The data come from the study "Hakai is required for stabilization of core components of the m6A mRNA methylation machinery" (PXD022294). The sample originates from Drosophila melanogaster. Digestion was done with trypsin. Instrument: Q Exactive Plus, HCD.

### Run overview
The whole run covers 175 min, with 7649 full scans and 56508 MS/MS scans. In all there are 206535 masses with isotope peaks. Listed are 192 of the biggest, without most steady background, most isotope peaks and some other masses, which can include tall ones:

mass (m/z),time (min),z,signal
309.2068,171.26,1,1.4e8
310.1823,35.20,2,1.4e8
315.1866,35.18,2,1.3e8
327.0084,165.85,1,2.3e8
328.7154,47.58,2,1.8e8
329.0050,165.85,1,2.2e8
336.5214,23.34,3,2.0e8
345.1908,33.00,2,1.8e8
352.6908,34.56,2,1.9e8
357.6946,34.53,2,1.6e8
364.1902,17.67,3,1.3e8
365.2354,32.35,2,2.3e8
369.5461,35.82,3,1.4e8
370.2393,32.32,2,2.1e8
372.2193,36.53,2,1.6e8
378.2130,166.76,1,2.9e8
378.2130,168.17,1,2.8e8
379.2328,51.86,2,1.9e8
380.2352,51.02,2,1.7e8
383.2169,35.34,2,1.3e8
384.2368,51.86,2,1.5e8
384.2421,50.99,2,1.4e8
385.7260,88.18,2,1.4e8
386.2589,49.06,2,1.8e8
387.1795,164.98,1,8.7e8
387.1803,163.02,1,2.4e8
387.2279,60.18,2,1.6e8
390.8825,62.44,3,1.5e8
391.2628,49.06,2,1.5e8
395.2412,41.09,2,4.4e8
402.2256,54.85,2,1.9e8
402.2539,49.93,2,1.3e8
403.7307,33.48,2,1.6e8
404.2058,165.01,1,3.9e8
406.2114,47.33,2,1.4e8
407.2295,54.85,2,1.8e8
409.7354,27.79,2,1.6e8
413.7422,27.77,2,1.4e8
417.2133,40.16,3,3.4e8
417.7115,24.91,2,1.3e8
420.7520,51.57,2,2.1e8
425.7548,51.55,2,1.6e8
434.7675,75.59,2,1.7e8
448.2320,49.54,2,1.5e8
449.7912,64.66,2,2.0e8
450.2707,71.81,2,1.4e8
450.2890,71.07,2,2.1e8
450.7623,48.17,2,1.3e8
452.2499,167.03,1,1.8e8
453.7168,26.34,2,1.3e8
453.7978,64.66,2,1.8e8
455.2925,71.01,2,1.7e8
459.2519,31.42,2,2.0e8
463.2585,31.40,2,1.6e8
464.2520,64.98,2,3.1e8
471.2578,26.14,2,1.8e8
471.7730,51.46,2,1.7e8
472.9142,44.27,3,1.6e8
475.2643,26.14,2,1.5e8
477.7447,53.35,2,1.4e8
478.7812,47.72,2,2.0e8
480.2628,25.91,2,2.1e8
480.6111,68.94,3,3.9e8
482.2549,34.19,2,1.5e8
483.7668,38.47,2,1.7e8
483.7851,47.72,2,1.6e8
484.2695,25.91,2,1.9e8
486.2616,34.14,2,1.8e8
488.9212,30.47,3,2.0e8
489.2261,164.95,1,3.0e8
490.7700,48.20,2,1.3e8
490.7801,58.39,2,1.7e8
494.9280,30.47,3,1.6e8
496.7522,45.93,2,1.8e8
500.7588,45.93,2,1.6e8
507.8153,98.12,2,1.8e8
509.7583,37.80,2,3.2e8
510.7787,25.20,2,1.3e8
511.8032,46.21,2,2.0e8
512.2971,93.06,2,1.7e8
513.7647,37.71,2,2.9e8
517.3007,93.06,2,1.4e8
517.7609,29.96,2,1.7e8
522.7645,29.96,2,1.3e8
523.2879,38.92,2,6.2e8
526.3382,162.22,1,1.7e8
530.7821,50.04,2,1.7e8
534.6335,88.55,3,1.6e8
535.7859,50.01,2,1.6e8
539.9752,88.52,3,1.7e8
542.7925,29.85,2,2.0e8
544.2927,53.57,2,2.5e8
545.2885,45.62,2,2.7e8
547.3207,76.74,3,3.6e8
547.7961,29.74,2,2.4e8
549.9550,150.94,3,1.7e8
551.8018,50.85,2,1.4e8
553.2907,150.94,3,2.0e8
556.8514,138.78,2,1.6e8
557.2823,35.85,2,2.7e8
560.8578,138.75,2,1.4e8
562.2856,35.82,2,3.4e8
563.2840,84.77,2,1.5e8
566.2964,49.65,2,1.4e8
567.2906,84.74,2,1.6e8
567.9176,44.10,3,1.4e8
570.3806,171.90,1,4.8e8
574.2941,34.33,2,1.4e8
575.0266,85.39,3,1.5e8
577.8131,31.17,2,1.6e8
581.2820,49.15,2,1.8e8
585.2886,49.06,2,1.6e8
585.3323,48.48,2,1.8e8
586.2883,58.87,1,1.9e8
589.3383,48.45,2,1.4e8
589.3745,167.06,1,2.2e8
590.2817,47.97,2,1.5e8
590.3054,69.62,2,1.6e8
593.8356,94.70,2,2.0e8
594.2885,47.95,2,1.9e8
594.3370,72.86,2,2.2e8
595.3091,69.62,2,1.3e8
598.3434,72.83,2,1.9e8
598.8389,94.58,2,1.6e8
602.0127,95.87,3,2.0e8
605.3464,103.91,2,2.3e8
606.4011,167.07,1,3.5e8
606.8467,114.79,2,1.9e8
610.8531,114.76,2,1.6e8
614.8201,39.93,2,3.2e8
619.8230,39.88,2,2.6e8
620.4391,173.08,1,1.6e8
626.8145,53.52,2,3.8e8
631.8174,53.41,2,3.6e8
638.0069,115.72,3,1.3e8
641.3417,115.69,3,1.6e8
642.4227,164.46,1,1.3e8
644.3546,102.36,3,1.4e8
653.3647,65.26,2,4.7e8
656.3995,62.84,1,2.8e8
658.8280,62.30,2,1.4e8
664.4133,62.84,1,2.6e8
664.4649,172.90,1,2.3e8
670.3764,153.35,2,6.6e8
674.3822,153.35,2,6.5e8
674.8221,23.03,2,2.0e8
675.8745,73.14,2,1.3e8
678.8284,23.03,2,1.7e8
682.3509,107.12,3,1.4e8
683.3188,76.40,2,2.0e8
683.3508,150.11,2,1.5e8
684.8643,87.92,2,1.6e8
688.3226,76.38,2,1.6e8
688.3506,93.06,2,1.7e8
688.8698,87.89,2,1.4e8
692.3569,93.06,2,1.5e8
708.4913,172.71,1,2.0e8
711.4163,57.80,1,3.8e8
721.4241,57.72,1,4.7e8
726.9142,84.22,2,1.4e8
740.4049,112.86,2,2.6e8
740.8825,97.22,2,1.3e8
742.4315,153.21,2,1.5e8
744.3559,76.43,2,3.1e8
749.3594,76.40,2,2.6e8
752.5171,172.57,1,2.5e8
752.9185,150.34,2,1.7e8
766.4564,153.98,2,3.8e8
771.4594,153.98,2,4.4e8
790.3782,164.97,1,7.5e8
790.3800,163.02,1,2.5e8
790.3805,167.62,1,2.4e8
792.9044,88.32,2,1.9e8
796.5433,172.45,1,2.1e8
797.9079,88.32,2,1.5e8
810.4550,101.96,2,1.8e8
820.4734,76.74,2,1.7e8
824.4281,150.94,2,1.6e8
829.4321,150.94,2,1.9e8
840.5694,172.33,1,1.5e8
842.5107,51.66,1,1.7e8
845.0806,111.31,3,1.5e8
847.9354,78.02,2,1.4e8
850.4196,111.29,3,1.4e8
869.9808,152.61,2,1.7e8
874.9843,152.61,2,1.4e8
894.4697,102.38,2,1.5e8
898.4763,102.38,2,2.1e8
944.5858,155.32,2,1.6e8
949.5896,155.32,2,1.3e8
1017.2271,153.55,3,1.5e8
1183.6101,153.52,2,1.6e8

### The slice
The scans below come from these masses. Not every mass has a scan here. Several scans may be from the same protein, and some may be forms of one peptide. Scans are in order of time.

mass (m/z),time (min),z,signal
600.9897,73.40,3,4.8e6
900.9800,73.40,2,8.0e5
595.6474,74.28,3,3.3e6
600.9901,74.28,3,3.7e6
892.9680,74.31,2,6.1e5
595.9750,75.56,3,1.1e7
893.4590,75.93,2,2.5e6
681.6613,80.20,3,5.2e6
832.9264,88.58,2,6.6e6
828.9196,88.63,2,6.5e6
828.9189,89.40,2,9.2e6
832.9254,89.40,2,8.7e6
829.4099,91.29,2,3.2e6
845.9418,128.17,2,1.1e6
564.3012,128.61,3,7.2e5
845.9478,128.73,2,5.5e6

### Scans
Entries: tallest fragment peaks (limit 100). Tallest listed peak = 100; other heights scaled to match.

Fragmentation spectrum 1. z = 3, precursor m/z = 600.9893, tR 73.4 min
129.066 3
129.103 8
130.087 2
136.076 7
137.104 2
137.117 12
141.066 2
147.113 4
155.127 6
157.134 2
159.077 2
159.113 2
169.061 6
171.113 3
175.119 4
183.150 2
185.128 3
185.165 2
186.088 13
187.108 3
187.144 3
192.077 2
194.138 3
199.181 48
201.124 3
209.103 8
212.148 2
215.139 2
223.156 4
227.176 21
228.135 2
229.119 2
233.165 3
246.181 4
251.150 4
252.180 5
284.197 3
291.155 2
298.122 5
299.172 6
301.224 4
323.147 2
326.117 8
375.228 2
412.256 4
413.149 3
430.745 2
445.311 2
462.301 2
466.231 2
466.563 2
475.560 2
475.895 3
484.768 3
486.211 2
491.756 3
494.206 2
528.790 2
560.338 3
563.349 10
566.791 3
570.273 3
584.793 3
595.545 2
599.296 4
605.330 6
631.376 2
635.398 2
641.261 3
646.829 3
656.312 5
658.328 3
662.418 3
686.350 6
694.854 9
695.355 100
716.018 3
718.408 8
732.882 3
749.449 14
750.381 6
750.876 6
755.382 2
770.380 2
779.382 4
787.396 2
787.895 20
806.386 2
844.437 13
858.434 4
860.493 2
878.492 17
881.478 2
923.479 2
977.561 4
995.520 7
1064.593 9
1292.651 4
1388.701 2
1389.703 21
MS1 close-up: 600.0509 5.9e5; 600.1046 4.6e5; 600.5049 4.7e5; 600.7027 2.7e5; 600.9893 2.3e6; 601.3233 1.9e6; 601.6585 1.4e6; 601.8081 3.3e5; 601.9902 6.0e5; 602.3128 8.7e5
Call: ILGQPC(+125.05)SVESVTNGK(+8.01)K(+8.01) (0.98)
Source protein: Inositol-3-phosphate synthase (Inos, O97477)
Annotated peaks: {"137.117": "y1-H2O+", "155.127": "y1+", "159.113": "int(SV-CO)", "171.113": "int(LG)", "186.088": "int(GQ)", "187.108": "int(SV)", "194.138": "int(GK(+8.01))", "199.181": "a2+", "201.124": "int(VT)", "227.176": "b2+", "229.119": "int(VE)", "284.197": "b3+", "298.122": "int(PC(+125.05)-CO)", "299.172": "int(LGQ)", "326.117": "int(PC(+125.05))", "375.228": "y7++", "412.256": "b4+", "413.149": "int(PC(+125.05)S)", "430.745": "y8-H2O++", "462.301": "y4+", "563.349": "y5+", "641.261": "int(PC(+125.05)SVE)", "646.829": "y11++", "662.418": "y6+", "686.350": "y12-H2O++", "695.355": "y12++", "749.449": "y7+", "750.381": "y13-H2O++", "750.876": "y13-NH3++", "779.382": "y14-NH3++", "787.895": "y14++", "806.386": "b7-H2O+", "844.437": "y15++", "878.492": "y8+", "977.561": "y9+", "1064.593": "y10+", "1292.651": "y11+", "1389.703": "y12+"}

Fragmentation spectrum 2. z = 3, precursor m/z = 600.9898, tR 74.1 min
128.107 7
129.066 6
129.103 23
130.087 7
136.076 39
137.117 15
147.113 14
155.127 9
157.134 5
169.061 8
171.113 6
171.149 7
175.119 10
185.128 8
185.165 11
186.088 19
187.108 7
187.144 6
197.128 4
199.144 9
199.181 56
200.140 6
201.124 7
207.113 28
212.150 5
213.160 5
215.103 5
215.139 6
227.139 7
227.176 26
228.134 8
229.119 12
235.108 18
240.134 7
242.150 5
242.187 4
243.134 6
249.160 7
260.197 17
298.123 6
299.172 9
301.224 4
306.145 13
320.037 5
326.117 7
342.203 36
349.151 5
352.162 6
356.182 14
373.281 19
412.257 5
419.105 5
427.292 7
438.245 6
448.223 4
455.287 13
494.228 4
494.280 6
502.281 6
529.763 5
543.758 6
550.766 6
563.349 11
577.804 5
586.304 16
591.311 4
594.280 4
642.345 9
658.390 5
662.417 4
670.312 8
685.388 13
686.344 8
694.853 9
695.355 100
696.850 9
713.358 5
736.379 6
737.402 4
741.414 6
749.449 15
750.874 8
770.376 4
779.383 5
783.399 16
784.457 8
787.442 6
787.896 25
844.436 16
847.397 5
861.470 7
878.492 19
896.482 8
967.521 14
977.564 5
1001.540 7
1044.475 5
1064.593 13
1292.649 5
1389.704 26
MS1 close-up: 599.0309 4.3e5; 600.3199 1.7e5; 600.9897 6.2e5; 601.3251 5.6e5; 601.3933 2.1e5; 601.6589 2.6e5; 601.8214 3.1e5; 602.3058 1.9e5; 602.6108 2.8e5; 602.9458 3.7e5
The same precursor as scan 1. Shared peaks include scan 1's y8+, y9+, y10+, y11+, y12+, y12++, y14++ and y15++.
Call: ILGQPC(+125.05)SVESVTNGK(+8.01)K(+8.01) (0.99)
Source protein: Inositol-3-phosphate synthase (Inos, O97477)
Annotated peaks: {"137.117": "y1-H2O+", "155.127": "y1+", "199.181": "a2+", "227.176": "b2+", "299.172": "int(LGQ)", "412.257": "b4+", "563.349": "y5+", "662.417": "y6+", "686.344": "y12-H2O++", "695.355": "y12++", "749.449": "y7+", "750.874": "y13-NH3++", "779.383": "y14-NH3++", "787.896": "y14++", "844.436": "y15++", "861.470": "y8-NH3+", "878.492": "y8+", "977.564": "y9+", "1064.593": "y10+", "1292.649": "y11+", "1389.704": "y12+"}

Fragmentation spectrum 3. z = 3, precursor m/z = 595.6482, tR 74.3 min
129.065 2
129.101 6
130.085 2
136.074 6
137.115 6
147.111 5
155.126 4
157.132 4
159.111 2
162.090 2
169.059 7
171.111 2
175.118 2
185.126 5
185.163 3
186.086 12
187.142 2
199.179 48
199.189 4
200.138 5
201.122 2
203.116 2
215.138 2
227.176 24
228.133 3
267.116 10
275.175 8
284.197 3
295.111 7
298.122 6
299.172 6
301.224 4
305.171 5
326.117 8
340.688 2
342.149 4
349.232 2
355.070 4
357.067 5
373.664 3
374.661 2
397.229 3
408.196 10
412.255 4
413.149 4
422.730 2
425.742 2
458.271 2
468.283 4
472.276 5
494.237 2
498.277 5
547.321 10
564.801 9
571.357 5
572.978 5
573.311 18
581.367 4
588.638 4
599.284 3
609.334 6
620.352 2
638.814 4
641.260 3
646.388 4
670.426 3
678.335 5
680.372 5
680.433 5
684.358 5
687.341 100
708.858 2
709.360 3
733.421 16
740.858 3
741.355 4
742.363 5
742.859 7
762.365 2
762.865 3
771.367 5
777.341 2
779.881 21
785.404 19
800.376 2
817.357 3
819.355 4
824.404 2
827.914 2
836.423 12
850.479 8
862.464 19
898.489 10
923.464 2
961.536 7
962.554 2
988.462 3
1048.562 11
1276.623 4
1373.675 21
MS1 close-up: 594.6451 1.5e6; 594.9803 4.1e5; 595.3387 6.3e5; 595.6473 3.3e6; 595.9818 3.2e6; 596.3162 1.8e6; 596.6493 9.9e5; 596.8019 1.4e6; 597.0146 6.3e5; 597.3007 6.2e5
Relative to scan 1, the neutral mass is about 16.02 Da lighter. Recurring here: that scan's b2+, b3+ and b4+. Shifted by that mass: that scan's y5+ to 547.321, y6+ to 646.388, y7+ to 733.421, y8+ to 862.464, y9+ to 961.536.
Call: ILGQPC(+125.05)SVESVTNGKK (0.99)
Source protein: Inositol-3-phosphate synthase (Inos, O97477)
Annotated peaks: {"129.101": "y1-H2O+", "130.085": "y1-NH3+", "147.111": "y1+", "171.111": "int(LG)", "186.086": "int(GQ)", "199.179": "a2+", "201.122": "int(VT)", "227.176": "b2+", "284.197": "b3+", "298.122": "int(PC(+125.05)-CO)", "299.172": "int(LGQ)", "326.117": "int(PC(+125.05))", "412.255": "b4+", "413.149": "int(PC(+125.05)S)", "422.730": "y8-H2O++", "547.321": "y5+", "638.814": "y11++", "641.260": "int(PC(+125.05)SVE)", "646.388": "y6+", "678.335": "y12-H2O++", "687.341": "y12++", "733.421": "y7+", "742.363": "y13-H2O++", "742.859": "y13-NH3++", "771.367": "y14-NH3++", "779.881": "y14++", "824.404": "b7+", "827.914": "y15-NH3++", "836.423": "y15++", "862.464": "y8+", "923.464": "b8+", "961.536": "y9+", "1048.562": "y10+", "1276.623": "y11+", "1373.675": "y12+"}

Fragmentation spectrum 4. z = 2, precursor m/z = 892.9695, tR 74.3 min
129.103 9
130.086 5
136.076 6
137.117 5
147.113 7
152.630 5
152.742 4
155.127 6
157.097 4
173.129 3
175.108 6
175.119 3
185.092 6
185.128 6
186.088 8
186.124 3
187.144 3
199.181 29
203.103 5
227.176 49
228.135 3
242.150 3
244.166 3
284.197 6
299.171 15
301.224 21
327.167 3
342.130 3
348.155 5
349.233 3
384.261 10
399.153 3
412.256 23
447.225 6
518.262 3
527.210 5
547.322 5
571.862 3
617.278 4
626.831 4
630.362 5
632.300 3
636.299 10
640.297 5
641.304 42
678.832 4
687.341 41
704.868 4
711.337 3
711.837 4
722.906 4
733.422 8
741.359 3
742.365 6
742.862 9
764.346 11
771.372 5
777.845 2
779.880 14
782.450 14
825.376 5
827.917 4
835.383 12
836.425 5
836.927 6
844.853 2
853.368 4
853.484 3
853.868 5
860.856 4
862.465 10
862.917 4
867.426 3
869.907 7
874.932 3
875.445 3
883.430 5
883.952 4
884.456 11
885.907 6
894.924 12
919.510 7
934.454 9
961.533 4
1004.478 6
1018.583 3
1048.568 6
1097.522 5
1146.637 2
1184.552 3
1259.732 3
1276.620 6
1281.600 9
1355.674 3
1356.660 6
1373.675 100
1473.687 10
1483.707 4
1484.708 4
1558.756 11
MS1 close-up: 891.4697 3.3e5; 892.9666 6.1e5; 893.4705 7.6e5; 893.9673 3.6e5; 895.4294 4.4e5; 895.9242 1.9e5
Same neutral mass as scan 3, in a different charge state and at about the same time. Shared peaks include that scan's y8+, y9+, y10+, y11+, y12+, y12++, y14++ and y15++.
Call: ILGQPC(+125.05)SVESVTNGKK (0.99)
Source protein: Inositol-3-phosphate synthase (Inos, O97477)
Annotated peaks: {"129.103": "y1-H2O+", "130.086": "y1-NH3+", "147.113": "y1+", "186.088": "int(GQ)", "186.124": "int(GK)", "199.181": "a2+", "227.176": "b2+", "284.197": "b3+", "299.171": "int(LGQ)", "384.261": "a4+", "412.256": "b4+", "547.322": "y5+", "678.832": "y12-NH3++", "687.341": "y12++", "733.422": "y7+", "742.365": "y13-H2O++", "742.862": "y13-NH3++", "771.372": "y14-NH3++", "779.880": "y14++", "827.917": "y15-NH3++", "836.425": "y15++", "836.927": "y15++ iso1", "862.465": "y8+", "883.952": "p-H2O++", "884.456": "p-NH3++", "961.533": "y9+", "1048.568": "y10+", "1276.620": "y11+", "1355.674": "y12-H2O+", "1356.660": "y12-NH3+", "1373.675": "y12+", "1484.708": "y13-NH3+", "1558.756": "y14+"}

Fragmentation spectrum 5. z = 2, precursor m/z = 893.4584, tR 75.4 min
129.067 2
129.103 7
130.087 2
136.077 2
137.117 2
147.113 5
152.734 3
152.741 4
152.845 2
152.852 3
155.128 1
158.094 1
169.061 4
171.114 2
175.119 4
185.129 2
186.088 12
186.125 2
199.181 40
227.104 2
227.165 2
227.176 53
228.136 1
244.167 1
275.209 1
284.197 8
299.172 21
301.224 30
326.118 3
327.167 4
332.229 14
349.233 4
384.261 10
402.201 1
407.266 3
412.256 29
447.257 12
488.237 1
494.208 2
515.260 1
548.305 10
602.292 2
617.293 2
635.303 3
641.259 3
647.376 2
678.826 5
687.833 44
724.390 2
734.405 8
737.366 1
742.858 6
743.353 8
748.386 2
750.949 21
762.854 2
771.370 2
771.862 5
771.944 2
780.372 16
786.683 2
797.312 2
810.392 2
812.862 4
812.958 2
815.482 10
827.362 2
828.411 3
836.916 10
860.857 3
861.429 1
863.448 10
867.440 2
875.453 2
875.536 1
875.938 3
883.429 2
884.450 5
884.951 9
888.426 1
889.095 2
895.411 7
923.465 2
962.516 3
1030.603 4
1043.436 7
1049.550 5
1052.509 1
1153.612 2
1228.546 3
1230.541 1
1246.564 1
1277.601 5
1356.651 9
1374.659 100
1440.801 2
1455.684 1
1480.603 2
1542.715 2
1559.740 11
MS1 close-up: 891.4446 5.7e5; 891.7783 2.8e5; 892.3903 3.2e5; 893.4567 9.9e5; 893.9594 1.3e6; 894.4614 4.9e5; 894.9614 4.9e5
Compared with scan 4, the neutral mass is about 0.98 Da heavier. The peaks in common include that scan's b2+, b3+, b4+ and y1+. Shifted by that mass: scan 4's y5+ to 548.305, y7+ to 734.405, y8+ to 863.448, y9+ to 962.516, y10+ to 1049.550.
Call: ILGQPC(+125.05)SVESVTN(+0.98)GKK (0.99)
Source protein: Inositol-3-phosphate synthase (Inos, O97477)
Annotated peaks: {"129.103": "y1-H2O+", "130.087": "y1-NH3+", "147.113": "y1+", "158.094": "int(GQ-CO)", "171.114": "int(LG)", "186.088": "int(GQ)", "186.125": "int(GK)", "199.181": "a2+", "227.176": "b2+", "275.209": "y2+", "284.197": "b3+", "299.172": "int(LGQ)", "326.118": "int(PC(+125.05))", "332.229": "y3+", "384.261": "a4+", "402.201": "int(TN(+0.98)GK)", "412.256": "b4+", "447.257": "y4+", "548.305": "y5+", "641.259": "int(PC(+125.05)SVE)", "647.376": "y6+", "678.826": "y12-H2O++", "687.833": "y12++", "734.405": "y7+", "737.366": "b6+", "742.858": "y13-H2O++", "743.353": "y13-NH3++", "771.370": "y14-H2O++", "771.862": "y14-NH3++", "780.372": "y14++", "836.916": "y15++", "863.448": "y8+", "884.450": "p-H2O++", "884.951": "p-NH3++", "923.465": "b8+", "962.516": "y9+", "1049.550": "y10+", "1052.509": "b9+", "1277.601": "y11+", "1356.651": "y12-H2O+", "1374.659": "y12+", "1542.715": "y14-NH3+", "1559.740": "y14+"}

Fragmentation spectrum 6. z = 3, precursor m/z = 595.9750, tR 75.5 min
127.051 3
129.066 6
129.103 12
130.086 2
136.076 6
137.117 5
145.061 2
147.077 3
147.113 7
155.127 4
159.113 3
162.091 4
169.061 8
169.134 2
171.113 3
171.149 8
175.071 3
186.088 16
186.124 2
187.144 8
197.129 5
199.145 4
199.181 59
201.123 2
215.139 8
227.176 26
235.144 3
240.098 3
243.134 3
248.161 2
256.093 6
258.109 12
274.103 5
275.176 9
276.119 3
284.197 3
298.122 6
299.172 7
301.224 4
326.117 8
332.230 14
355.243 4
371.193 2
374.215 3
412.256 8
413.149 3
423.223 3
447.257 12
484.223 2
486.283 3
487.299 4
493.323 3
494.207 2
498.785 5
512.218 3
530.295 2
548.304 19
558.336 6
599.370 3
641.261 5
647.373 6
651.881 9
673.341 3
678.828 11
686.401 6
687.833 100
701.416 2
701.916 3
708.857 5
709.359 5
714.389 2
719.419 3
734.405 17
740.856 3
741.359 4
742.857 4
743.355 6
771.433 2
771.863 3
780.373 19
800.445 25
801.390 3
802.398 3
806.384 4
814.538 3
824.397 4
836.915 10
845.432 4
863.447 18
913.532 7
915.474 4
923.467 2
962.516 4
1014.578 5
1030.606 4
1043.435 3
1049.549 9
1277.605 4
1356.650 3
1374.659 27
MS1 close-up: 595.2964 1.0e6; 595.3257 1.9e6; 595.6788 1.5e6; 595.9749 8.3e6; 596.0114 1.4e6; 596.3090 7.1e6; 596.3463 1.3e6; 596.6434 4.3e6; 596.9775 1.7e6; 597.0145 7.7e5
The same neutral mass as scan 5, at another charge and at about the same time. Shared peaks include scan 5's y8+, y9+, y10+, y11+, y12+, y12++, y14++ and y15++.
Call: ILGQPC(+125.05)SVESVTN(+0.98)GKK (0.99)
Source protein: Inositol-3-phosphate synthase (Inos, O97477)
Annotated peaks: {"129.103": "y1-H2O+", "130.086": "y1-NH3+", "147.113": "y1+", "171.113": "int(LG)", "186.088": "int(GQ)", "186.124": "int(GK)", "199.181": "a2+", "201.123": "int(VT)", "227.176": "b2+", "256.093": "int(TN(+0.98)G-H2O)", "274.103": "int(TN(+0.98)G)", "284.197": "b3+", "298.122": "int(PC(+125.05)-CO)", "299.172": "int(LGQ)", "326.117": "int(PC(+125.05))", "332.230": "y3+", "412.256": "b4+", "413.149": "int(PC(+125.05)S)", "423.223": "y8-H2O++", "447.257": "y4+", "512.218": "int(PC(+125.05)SV)", "530.295": "y5-H2O+", "548.304": "y5+", "641.261": "int(PC(+125.05)SVE)", "647.373": "y6+", "678.828": "y12-H2O++", "687.833": "y12++", "734.405": "y7+", "742.857": "y13-H2O++", "743.355": "y13-NH3++", "771.863": "y14-NH3++", "780.373": "y14++", "806.384": "b7-H2O+", "824.397": "b7+", "836.915": "y15++", "845.432": "y8-H2O+", "863.447": "y8+", "923.467": "b8+", "962.516": "y9+", "1049.549": "y10+", "1277.605": "y11+", "1356.650": "y12-H2O+", "1374.659": "y12+"}

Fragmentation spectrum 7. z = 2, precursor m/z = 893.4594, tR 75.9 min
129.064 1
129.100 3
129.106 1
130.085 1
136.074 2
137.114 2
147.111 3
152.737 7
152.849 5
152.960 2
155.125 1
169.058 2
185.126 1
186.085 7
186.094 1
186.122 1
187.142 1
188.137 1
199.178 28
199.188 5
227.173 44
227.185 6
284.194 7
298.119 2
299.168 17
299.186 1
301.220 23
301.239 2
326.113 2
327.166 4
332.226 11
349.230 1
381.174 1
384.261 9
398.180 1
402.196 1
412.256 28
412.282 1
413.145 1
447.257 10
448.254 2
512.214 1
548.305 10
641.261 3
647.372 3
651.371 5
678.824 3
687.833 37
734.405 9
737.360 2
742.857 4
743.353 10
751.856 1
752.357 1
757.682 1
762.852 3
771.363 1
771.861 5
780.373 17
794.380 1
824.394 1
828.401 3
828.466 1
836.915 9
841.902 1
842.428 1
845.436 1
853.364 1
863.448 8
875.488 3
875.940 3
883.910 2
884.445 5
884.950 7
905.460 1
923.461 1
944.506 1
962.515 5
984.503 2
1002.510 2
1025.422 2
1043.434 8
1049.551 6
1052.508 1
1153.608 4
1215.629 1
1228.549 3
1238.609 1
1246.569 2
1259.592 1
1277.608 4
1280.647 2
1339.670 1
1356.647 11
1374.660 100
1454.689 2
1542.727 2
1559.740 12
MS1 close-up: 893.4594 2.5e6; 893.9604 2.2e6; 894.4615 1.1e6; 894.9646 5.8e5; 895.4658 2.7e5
The same neutral mass as scan 6, in a different charge state and at about the same time. Shared peaks include that scan's y8+, y9+, y10+, y11+, y12+, y12++, y14++ and y15++.
Call: ILGQPC(+125.05)SVESVTN(+0.98)GKK (0.99)
Source protein: Inositol-3-phosphate synthase (Inos, O97477)
Annotated peaks: {"130.085": "y1-NH3+", "147.111": "y1+", "199.178": "a2+", "227.173": "b2+", "284.194": "b3+", "332.226": "y3+", "384.261": "a4+", "402.196": "int(TN(+0.98)GK)", "412.256": "b4+", "447.257": "y4+", "548.305": "y5+", "641.261": "int(PC(+125.05)SVE)", "647.372": "y6+", "678.824": "y12-H2O++", "687.833": "y12++", "734.405": "y7+", "737.360": "b6+", "742.857": "y13-H2O++", "743.353": "y13-NH3++", "751.856": "y13++", "752.357": "y13++ iso1", "771.363": "y14-H2O++", "771.861": "y14-NH3++", "780.373": "y14++", "824.394": "b7+", "828.401": "y15-NH3++", "836.915": "y15++", "845.436": "y8-H2O+", "863.448": "y8+", "884.445": "p-H2O++", "884.950": "p-NH3++", "905.460": "b8-H2O+", "923.461": "b8+", "944.506": "y9-H2O+", "962.515": "y9+", "1049.551": "y10+", "1052.508": "b9+", "1238.609": "b11+", "1259.592": "y11-H2O+", "1277.608": "y11+", "1339.670": "b12+", "1356.647": "y12-H2O+", "1374.660": "y12+", "1454.689": "b13+", "1542.727": "y14-NH3+", "1559.740": "y14+"}

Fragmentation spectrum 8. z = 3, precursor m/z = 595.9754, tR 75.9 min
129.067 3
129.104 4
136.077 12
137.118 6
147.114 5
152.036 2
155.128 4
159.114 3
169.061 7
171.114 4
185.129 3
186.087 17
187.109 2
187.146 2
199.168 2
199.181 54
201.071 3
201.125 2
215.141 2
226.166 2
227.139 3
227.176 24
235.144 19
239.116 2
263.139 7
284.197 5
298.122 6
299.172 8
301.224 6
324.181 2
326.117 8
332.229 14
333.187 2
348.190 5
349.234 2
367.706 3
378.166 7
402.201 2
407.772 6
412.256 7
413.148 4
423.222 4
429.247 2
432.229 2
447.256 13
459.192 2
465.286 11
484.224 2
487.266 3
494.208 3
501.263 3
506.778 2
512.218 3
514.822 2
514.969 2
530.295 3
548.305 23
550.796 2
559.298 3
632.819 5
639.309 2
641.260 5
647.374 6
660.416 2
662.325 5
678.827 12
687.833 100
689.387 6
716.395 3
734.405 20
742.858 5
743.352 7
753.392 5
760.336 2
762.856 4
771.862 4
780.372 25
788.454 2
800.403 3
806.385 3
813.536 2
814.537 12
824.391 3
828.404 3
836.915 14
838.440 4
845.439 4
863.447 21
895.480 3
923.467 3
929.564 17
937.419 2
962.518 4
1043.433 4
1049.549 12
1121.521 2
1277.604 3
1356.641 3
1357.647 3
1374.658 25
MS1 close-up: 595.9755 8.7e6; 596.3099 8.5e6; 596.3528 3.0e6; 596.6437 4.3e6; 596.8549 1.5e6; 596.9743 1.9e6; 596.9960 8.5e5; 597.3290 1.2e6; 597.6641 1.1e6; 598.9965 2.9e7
The same neutral mass as scan 7, at another charge and at about the same time. The peaks in common include scan 7's y8+, y9+, y10+, y11+, y12+, y12++, y14++ and y15++.
Call: ILGQPC(+125.05)SVESVTN(+0.98)GKK (0.99)
Source protein: Inositol-3-phosphate synthase (Inos, O97477)
Annotated peaks: {"129.104": "y1-H2O+", "147.114": "y1+", "159.114": "int(SV-CO)", "171.114": "int(LG)", "186.087": "int(GQ)", "187.109": "int(SV)", "199.181": "a2+", "201.125": "int(VT)", "227.176": "b2+", "284.197": "b3+", "298.122": "int(PC(+125.05)-CO)", "299.172": "int(LGQ)", "326.117": "int(PC(+125.05))", "332.229": "y3+", "367.706": "y7++", "402.201": "int(TN(+0.98)GK)", "412.256": "b4+", "413.148": "int(PC(+125.05)S)", "423.222": "y8-H2O++", "429.247": "y4-H2O+", "432.229": "y8++", "447.256": "y4+", "512.218": "int(PC(+125.05)SV)", "530.295": "y5-H2O+", "548.305": "y5+", "639.309": "y11++", "641.260": "int(PC(+125.05)SVE)", "647.374": "y6+", "678.827": "y12-H2O++", "687.833": "y12++", "716.395": "y7-H2O+", "734.405": "y7+", "742.858": "y13-H2O++", "743.352": "y13-NH3++", "771.862": "y14-NH3++", "780.372": "y14++", "806.385": "b7-H2O+", "824.391": "b7+", "828.404": "y15-NH3++", "836.915": "y15++", "845.439": "y8-H2O+", "863.447": "y8+", "923.467": "b8+", "962.518": "y9+", "1049.549": "y10+", "1121.521": "b10-H2O+", "1277.604": "y11+", "1356.641": "y12-H2O+", "1357.647": "y12-H2O+ iso1", "1374.658": "y12+"}

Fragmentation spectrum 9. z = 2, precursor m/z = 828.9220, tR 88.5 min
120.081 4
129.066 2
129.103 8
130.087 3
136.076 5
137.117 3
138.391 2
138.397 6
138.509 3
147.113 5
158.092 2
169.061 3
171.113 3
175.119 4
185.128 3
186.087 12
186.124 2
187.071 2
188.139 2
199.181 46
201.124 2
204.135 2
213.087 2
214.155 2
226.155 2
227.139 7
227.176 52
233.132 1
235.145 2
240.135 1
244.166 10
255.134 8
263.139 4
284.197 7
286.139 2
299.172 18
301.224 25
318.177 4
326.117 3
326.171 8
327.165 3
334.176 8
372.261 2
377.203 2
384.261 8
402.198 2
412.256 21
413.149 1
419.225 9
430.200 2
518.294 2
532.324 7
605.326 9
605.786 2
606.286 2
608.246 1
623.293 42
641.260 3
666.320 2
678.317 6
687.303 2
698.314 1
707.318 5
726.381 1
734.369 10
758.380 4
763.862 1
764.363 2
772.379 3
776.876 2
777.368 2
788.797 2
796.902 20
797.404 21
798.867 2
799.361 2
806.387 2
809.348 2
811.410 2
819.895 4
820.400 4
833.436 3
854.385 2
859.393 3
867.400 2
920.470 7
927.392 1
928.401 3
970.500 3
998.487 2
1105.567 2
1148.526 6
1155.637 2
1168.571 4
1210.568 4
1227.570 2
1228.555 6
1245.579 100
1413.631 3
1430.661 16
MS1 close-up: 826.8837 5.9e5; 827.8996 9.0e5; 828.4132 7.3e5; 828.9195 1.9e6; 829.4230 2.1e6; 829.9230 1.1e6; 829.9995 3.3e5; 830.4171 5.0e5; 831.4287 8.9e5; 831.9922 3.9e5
Against scan 3, this peptide measures about 128.09 Da lighter. Recurring here: scan 3's b2+, b3+, b4+ and y1+. Moved by the same mass: scan 3's y5+ to 419.225 (y4+ here), y6+ to 518.294 (y5+ here), y7+ to 605.326 (y6+ here), y8+ to 734.369 (y7+ here), y9+ to 833.436 (y8+ here).
Call: ILGQPC(+125.05)SVESVTNGK (0.99)
Source protein: Inositol-3-phosphate synthase (Inos, O97477)
Annotated peaks: {"129.103": "y1-H2O+", "130.087": "y1-NH3+", "147.113": "y1+", "158.092": "int(GQ-CO)", "171.113": "int(LG)", "186.087": "int(GQ)", "186.124": "y2-H2O+", "199.181": "a2+", "201.124": "int(VT)", "204.135": "y2+", "227.176": "b2+", "284.197": "b3+", "299.172": "int(LGQ)", "318.177": "y3+", "326.117": "int(PC(+125.05))", "384.261": "a4+", "402.198": "y4-NH3+", "412.256": "b4+", "413.149": "int(PC(+125.05)S)", "419.225": "y4+", "518.294": "y5+", "605.326": "y6+", "623.293": "y11++", "641.260": "int(PC(+125.05)SVE)", "678.317": "y12-H2O++", "707.318": "y13-NH3++", "734.369": "y7+", "763.862": "y14-NH3++", "764.363": "y14-NH3++ iso1", "772.379": "y14++", "806.387": "b7-H2O+", "820.400": "p-NH3++", "833.436": "y8+", "920.470": "y9+", "1148.526": "y10+", "1227.570": "y11-H2O+", "1228.555": "y11-NH3+", "1245.579": "y11+", "1413.631": "y13-NH3+", "1430.661": "y13+"}

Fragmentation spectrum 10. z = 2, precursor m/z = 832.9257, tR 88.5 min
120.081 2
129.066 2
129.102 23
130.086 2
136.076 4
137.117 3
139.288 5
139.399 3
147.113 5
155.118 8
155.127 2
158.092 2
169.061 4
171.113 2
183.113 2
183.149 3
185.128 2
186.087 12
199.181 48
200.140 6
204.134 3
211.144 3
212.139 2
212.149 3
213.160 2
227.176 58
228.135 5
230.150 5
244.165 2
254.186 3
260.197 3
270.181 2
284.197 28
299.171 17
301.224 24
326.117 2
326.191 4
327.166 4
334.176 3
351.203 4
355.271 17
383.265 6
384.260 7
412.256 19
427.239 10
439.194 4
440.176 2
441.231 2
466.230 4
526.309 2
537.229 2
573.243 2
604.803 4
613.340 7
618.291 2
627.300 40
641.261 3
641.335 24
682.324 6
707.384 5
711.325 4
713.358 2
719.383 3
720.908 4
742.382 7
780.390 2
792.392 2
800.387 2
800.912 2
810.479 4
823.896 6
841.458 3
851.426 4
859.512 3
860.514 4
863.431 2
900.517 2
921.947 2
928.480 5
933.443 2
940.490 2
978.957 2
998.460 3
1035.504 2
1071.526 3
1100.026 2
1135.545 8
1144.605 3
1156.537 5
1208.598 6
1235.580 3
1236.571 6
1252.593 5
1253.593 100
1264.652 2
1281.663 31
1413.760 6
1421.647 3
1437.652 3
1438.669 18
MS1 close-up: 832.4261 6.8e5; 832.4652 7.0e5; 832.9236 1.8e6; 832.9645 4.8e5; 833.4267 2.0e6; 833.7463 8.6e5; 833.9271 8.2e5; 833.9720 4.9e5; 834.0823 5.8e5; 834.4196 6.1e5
Compared with scan 9, this peptide measures about 8.01 Da heavier. Shared peaks include scan 9's b2+, b3+ and b4+. Moved by the same mass: scan 9's y2+ to 212.149, y3+ to 326.191, y4+ to 427.239, y5+ to 526.309, y6+ to 613.340.
Call: ILGQPC(+125.05)SVESVTNGK(+8.01) (0.99)
Source protein: Inositol-3-phosphate synthase (Inos, O97477)
Annotated peaks: {"137.117": "y1-H2O+", "155.127": "y1+", "158.092": "int(GQ-CO)", "171.113": "int(LG)", "186.087": "int(GQ)", "199.181": "a2+", "212.149": "y2+", "227.176": "b2+", "284.197": "b3+", "299.171": "int(LGQ)", "326.117": "int(PC(+125.05))", "326.191": "y3+", "384.260": "a4+", "412.256": "b4+", "427.239": "y4+", "526.309": "y5+", "613.340": "y6+", "618.291": "y11-H2O++", "627.300": "y11++", "641.261": "int(PC(+125.05)SVE)", "682.324": "y12-H2O++", "711.325": "y13-NH3++", "742.382": "y7+", "841.458": "y8+", "928.480": "y9+", "1156.537": "y10+", "1235.580": "y11-H2O+", "1236.571": "y11-NH3+", "1253.593": "y11+", "1421.647": "y13-NH3+", "1438.669": "y13+"}

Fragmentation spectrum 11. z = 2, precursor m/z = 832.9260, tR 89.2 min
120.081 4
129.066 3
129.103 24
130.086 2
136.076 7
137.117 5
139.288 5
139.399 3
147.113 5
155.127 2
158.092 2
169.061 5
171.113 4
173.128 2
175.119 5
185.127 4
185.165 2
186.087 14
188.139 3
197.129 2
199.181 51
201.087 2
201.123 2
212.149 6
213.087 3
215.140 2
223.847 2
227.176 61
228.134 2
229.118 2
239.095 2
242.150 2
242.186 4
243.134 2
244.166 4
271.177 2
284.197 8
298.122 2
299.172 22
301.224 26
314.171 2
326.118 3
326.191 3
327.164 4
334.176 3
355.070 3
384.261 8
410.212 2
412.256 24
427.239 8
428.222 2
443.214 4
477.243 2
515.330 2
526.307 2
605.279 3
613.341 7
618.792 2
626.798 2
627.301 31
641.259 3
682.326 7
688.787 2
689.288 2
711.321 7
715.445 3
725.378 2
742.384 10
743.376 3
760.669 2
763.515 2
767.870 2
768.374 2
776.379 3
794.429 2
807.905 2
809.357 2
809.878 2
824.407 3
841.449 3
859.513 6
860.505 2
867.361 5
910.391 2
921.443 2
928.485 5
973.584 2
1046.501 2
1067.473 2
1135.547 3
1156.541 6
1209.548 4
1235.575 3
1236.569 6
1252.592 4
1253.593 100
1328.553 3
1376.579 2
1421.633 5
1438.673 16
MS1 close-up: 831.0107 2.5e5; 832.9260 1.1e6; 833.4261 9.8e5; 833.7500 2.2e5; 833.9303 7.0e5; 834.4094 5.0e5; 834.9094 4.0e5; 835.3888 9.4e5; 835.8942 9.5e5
The same precursor as scan 10. Shared peaks include that scan's y6+, y7+, y8+, y9+, y10+, y11+, y11++ and y13+.
Call: ILGQPC(+125.05)SVESVTNGK(+8.01) (0.99)
Source protein: Inositol-3-phosphate synthase (Inos, O97477)
Annotated peaks: {"137.117": "y1-H2O+", "155.127": "y1+", "158.092": "int(GQ-CO)", "171.113": "int(LG)", "173.128": "int(VT-CO)", "186.087": "int(GQ)", "199.181": "a2+", "201.123": "int(VT)", "212.149": "y2+", "227.176": "b2+", "229.118": "int(VE)", "284.197": "b3+", "298.122": "int(PC(+125.05)-CO)", "299.172": "int(LGQ)", "326.118": "int(PC(+125.05))", "326.191": "y3+", "384.261": "a4+", "410.212": "y4-NH3+", "412.256": "b4+", "427.239": "y4+", "526.307": "y5+", "613.341": "y6+", "618.792": "y11-NH3++", "627.301": "y11++", "641.259": "int(PC(+125.05)SVE)", "682.326": "y12-H2O++", "711.321": "y13-NH3++", "742.384": "y7+", "767.870": "y14-NH3++", "768.374": "y14-NH3++ iso1", "776.379": "y14++", "841.449": "y8+", "928.485": "y9+", "1156.541": "y10+", "1235.575": "y11-H2O+", "1236.569": "y11-NH3+", "1253.593": "y11+", "1438.673": "y13+"}

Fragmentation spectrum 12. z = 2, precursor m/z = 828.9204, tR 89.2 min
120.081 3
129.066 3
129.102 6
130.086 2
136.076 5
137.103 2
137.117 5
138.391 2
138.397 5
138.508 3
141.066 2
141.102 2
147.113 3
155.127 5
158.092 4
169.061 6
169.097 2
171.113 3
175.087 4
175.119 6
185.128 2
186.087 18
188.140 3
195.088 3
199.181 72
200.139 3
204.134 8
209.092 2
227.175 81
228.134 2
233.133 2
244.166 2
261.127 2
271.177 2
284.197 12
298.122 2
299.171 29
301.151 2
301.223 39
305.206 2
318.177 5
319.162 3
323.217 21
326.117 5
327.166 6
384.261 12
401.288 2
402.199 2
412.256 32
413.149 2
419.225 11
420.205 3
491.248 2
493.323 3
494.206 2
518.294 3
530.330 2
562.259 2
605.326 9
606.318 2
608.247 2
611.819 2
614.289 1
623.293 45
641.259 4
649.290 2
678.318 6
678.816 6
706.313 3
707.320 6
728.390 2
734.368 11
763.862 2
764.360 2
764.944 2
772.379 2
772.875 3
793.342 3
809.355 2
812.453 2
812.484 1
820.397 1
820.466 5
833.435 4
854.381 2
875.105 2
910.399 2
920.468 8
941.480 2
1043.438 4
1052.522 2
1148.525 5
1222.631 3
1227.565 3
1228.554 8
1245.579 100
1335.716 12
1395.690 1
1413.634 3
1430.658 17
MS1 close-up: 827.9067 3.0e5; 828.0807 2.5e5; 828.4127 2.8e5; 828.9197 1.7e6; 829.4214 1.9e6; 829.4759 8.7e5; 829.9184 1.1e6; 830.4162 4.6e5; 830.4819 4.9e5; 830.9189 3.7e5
Same precursor as scan 9. The peaks in common include scan 9's y7+, y8+, y9+, y10+, y11+, y11++, y13+ and y14++.
Call: ILGQPC(+125.05)SVESVTNGK (0.99)
Source protein: Inositol-3-phosphate synthase (Inos, O97477)
Annotated peaks: {"129.102": "y1-H2O+", "130.086": "y1-NH3+", "147.113": "y1+", "158.092": "int(GQ-CO)", "171.113": "int(LG)", "186.087": "int(GQ)", "199.181": "a2+", "204.134": "y2+", "227.175": "b2+", "284.197": "b3+", "298.122": "int(PC(+125.05)-CO)", "299.171": "int(LGQ)", "301.151": "y3-NH3+", "318.177": "y3+", "326.117": "int(PC(+125.05))", "384.261": "a4+", "402.199": "y4-NH3+", "412.256": "b4+", "413.149": "int(PC(+125.05)S)", "419.225": "y4+", "518.294": "y5+", "605.326": "y6+", "614.289": "y11-H2O++", "623.293": "y11++", "641.259": "int(PC(+125.05)SVE)", "678.318": "y12-H2O++", "678.816": "y12-H2O++ iso1", "707.320": "y13-NH3++", "734.368": "y7+", "763.862": "y14-NH3++", "764.360": "y14-NH3++ iso1", "772.379": "y14++", "772.875": "y14++ iso1", "820.397": "p-NH3++", "833.435": "y8+", "920.468": "y9+", "1148.525": "y10+", "1227.565": "y11-H2O+", "1228.554": "y11-NH3+", "1245.579": "y11+", "1413.634": "y13-NH3+", "1430.658": "y13+"}

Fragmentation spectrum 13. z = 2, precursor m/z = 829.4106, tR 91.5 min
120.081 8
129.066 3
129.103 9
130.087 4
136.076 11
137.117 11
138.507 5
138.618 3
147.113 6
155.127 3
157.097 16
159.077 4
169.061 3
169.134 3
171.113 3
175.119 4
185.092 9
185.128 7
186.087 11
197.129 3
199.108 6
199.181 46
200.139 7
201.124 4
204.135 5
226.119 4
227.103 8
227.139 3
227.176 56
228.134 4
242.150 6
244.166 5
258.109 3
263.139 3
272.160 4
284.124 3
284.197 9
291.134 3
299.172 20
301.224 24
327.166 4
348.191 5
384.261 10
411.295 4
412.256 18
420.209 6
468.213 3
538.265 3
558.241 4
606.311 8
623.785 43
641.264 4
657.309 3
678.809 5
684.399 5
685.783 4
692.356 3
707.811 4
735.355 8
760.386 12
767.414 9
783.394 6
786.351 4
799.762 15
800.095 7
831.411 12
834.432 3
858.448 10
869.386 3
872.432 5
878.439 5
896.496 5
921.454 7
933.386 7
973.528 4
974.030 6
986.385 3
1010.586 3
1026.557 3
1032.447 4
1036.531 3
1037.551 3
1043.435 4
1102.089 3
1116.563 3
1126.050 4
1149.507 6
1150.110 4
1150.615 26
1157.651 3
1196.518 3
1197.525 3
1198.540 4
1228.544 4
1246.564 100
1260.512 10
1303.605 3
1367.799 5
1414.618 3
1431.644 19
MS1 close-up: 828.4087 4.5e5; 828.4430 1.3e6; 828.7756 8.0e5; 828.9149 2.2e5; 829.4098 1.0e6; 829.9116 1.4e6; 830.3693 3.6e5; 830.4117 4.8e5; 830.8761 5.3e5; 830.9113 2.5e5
Relative to scan 9, this peptide measures about 0.98 Da heavier. Recurring here: that scan's b2+, b3+, b4+, y1+ and y2+. Shifted by that mass: that scan's y4+ to 420.209, y6+ to 606.311, y7+ to 735.355, y9+ to 921.454, y10+ to 1149.507.
Call: ILGQPC(+125.05)SVESVTN(+0.98)GK (0.95)
Source protein: Inositol-3-phosphate synthase (Inos, O97477)
Annotated peaks: {"129.103": "y1-H2O+", "130.087": "y1-NH3+", "147.113": "y1+", "171.113": "int(LG)", "186.087": "int(GQ)", "199.181": "a2+", "201.124": "int(VT)", "204.135": "y2+", "226.119": "int(QP)", "227.176": "b2+", "284.197": "b3+", "299.172": "int(LGQ)", "384.261": "a4+", "412.256": "b4+", "420.209": "y4+", "606.311": "y6+", "623.785": "y11++", "641.264": "int(PC(+125.05)SVE)", "678.809": "y12-H2O++", "707.811": "y13-NH3++", "735.355": "y7+", "921.454": "y9+", "1149.507": "y10+", "1228.544": "y11-H2O+", "1246.564": "y11+", "1414.618": "y13-NH3+", "1431.644": "y13+"}

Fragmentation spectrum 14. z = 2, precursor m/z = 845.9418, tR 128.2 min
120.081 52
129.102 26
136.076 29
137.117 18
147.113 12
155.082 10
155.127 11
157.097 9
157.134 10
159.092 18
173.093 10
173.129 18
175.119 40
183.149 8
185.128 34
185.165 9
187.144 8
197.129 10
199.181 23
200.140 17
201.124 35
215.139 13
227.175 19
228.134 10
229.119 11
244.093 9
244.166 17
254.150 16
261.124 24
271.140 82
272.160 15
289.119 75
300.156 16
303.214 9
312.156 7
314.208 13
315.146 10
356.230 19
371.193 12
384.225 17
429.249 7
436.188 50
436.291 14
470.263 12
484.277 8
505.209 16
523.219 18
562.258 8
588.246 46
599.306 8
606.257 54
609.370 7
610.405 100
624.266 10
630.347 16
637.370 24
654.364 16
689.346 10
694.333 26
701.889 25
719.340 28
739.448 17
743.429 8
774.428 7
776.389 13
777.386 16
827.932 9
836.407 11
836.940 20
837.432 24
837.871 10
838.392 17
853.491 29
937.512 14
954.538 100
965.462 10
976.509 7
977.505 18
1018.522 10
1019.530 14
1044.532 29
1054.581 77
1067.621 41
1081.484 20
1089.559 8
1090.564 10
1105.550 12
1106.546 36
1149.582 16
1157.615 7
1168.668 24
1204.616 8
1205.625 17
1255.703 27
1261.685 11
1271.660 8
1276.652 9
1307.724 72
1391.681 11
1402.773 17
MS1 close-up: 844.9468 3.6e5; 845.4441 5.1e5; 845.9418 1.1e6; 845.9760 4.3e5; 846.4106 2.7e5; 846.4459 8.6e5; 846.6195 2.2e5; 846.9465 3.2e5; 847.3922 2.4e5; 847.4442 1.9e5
Call: (+26.02)-FDFSTITNEPPLKR (0.85)
Source protein: Inositol-3-phosphate synthase (Inos, O97477)
Annotated peaks: {"120.081": "imm F", "175.119": "y1+", "187.144": "int(TI-CO)", "197.129": "int(TI-H2O)", "215.139": "int(TI)", "244.093": "int(NE)", "261.124": "a2+", "289.119": "b2+", "303.214": "y2+", "436.188": "b3+", "436.291": "int(PPLK)", "505.209": "b4-H2O+", "523.219": "b4+", "606.257": "b5-H2O+", "610.405": "y5+", "624.266": "b5+", "701.889": "y12++", "719.340": "b6-H2O+", "739.448": "y6+", "836.940": "p-H2O++", "837.432": "p-NH3++", "838.392": "b7+", "853.491": "y7+", "937.512": "y8-NH3+", "954.538": "y8+", "1067.621": "y9+", "1081.484": "b9+", "1168.668": "y10+", "1255.703": "y11+", "1402.773": "y12+"}

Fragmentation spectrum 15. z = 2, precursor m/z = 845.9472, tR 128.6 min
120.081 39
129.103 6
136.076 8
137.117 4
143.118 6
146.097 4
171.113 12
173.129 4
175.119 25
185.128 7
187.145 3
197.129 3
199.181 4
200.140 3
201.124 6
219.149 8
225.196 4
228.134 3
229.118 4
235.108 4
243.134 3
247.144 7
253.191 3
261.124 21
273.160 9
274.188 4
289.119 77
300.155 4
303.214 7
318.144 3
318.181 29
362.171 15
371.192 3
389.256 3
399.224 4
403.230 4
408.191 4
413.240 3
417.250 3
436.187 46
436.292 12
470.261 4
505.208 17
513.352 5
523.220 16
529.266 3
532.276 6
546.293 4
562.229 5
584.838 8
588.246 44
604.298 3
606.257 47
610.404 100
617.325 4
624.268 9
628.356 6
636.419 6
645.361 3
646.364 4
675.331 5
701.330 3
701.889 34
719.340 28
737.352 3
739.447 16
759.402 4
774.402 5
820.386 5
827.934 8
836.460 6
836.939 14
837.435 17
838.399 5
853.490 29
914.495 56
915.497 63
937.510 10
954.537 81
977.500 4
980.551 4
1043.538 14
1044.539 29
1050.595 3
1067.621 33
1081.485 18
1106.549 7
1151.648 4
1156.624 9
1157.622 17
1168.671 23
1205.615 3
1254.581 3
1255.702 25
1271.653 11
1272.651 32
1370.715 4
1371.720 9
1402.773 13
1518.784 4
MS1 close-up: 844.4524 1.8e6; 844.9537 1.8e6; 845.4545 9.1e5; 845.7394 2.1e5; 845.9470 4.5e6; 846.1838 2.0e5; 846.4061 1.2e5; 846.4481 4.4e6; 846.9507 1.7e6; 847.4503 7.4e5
Same precursor as scan 14 and at about the same time. Recurring here: scan 14's y6+, y7+, y8+, y9+, y10+, y11+, y12+ and y12++.
Call: (+26.02)-FDFSTITNEPPLKR (0.90)
Source protein: Inositol-3-phosphate synthase (Inos, O97477)
Annotated peaks: {"120.081": "imm F", "146.097": "a1+", "175.119": "y1+", "235.108": "int(FS)", "261.124": "a2+", "289.119": "b2+", "303.214": "y2+", "408.191": "a3+", "436.187": "b3+", "436.292": "int(PPLK)", "505.208": "b4-H2O+", "513.352": "y4+", "523.220": "b4+", "584.838": "y10++", "606.257": "b5-H2O+", "610.404": "y5+", "624.268": "b5+", "628.356": "y11++", "701.889": "y12++", "719.340": "b6-H2O+", "737.352": "b6+", "739.447": "y6+", "759.402": "y13++", "820.386": "b7-H2O+", "836.460": "y7-NH3+", "836.939": "p-H2O++", "837.435": "p-NH3++", "838.399": "b7+", "853.490": "y7+", "937.510": "y8-NH3+", "954.537": "y8+", "1050.595": "y9-NH3+", "1067.621": "y9+", "1081.485": "b9+", "1151.648": "y10-NH3+", "1168.671": "y10+", "1255.702": "y11+", "1402.773": "y12+"}

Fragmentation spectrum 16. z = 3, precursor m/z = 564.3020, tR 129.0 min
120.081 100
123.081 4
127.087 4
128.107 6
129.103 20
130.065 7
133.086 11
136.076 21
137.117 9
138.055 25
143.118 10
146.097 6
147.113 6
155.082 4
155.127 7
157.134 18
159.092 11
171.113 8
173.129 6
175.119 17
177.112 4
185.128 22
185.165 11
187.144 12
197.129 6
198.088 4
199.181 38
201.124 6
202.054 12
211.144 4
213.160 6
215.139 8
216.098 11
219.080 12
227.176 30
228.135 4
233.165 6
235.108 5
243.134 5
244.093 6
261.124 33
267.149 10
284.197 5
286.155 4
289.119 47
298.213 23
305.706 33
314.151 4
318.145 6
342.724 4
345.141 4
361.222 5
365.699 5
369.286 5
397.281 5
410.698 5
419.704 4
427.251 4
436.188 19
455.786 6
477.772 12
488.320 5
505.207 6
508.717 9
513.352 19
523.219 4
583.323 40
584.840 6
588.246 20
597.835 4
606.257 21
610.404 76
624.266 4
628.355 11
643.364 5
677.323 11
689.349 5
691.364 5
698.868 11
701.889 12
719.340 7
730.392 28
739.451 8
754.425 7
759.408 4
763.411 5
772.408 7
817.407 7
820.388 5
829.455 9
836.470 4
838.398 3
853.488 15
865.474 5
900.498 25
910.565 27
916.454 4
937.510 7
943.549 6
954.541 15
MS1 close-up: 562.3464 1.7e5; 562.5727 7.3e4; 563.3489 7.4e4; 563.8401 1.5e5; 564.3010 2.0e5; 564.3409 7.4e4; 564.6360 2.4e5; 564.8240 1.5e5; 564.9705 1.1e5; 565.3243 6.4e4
The same neutral mass as scan 15, at another charge and at about the same time. The peaks in common include that scan's y5+, y6+, y7+, y8+, y10++, y11++, y12++ and y13++.
Call: (+26.02)-FDFSTITNEPPLKR (0.85)
Source protein: Inositol-3-phosphate synthase (Inos, O97477)
Annotated peaks: {"120.081": "imm F", "146.097": "a1+", "175.119": "y1+", "187.144": "int(TI-CO)", "197.129": "int(TI-H2O)", "198.088": "int(TN-H2O)", "211.144": "int(PL)", "215.139": "int(TI)", "216.098": "int(TN)", "235.108": "int(FS)", "244.093": "int(NE)", "261.124": "a2+", "289.119": "b2+", "305.706": "y5++", "345.141": "int(TNE)", "361.222": "y6-H2O++", "427.251": "y7++", "436.188": "b3+", "477.772": "y8++", "505.207": "b4-H2O+", "513.352": "y4+", "523.219": "b4+", "584.840": "y10++", "606.257": "b5-H2O+", "610.404": "y5+", "624.266": "b5+", "628.355": "y11++", "701.889": "y12++", "719.340": "b6-H2O+", "739.451": "y6+", "759.408": "y13++", "820.388": "b7-H2O+", "836.470": "y7-NH3+", "838.398": "b7+", "853.488": "y7+", "937.510": "y8-NH3+", "954.541": "y8+"}

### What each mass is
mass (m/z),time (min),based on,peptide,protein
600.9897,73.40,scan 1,ILGQPC(+125.05)SVESVTNGK(+8.01)K(+8.01),Inos
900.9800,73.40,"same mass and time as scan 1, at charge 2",ILGQPC(+125.05)SVESVTNGK(+8.01)K(+8.01),Inos
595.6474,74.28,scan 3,ILGQPC(+125.05)SVESVTNGKK,Inos
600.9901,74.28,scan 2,ILGQPC(+125.05)SVESVTNGK(+8.01)K(+8.01),Inos
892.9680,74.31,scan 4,ILGQPC(+125.05)SVESVTNGKK,Inos
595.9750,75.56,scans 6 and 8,ILGQPC(+125.05)SVESVTN(+0.98)GKK,Inos
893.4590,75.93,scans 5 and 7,ILGQPC(+125.05)SVESVTN(+0.98)GKK,Inos
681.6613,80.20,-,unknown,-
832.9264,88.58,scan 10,ILGQPC(+125.05)SVESVTNGK(+8.01),Inos
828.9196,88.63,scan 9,ILGQPC(+125.05)SVESVTNGK,Inos
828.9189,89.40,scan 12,ILGQPC(+125.05)SVESVTNGK,Inos
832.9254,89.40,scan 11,ILGQPC(+125.05)SVESVTNGK(+8.01),Inos
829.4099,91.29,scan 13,ILGQPC(+125.05)SVESVTN(+0.98)GK,Inos
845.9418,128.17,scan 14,(+26.02)-FDFSTITNEPPLKR,Inos
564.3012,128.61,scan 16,(+26.02)-FDFSTITNEPPLKR,Inos
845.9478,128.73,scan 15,(+26.02)-FDFSTITNEPPLKR,Inos

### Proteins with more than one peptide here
- Scans 1, 2, 3, 4, 5, 6, 7, 8, 9, 10, 11, 12, 13, 14, 15 and 16: 3 peptides of Inositol-3-phosphate synthase (Inos, O97477). These scans cover residues 514-527 and 530-545 of its 565 residues.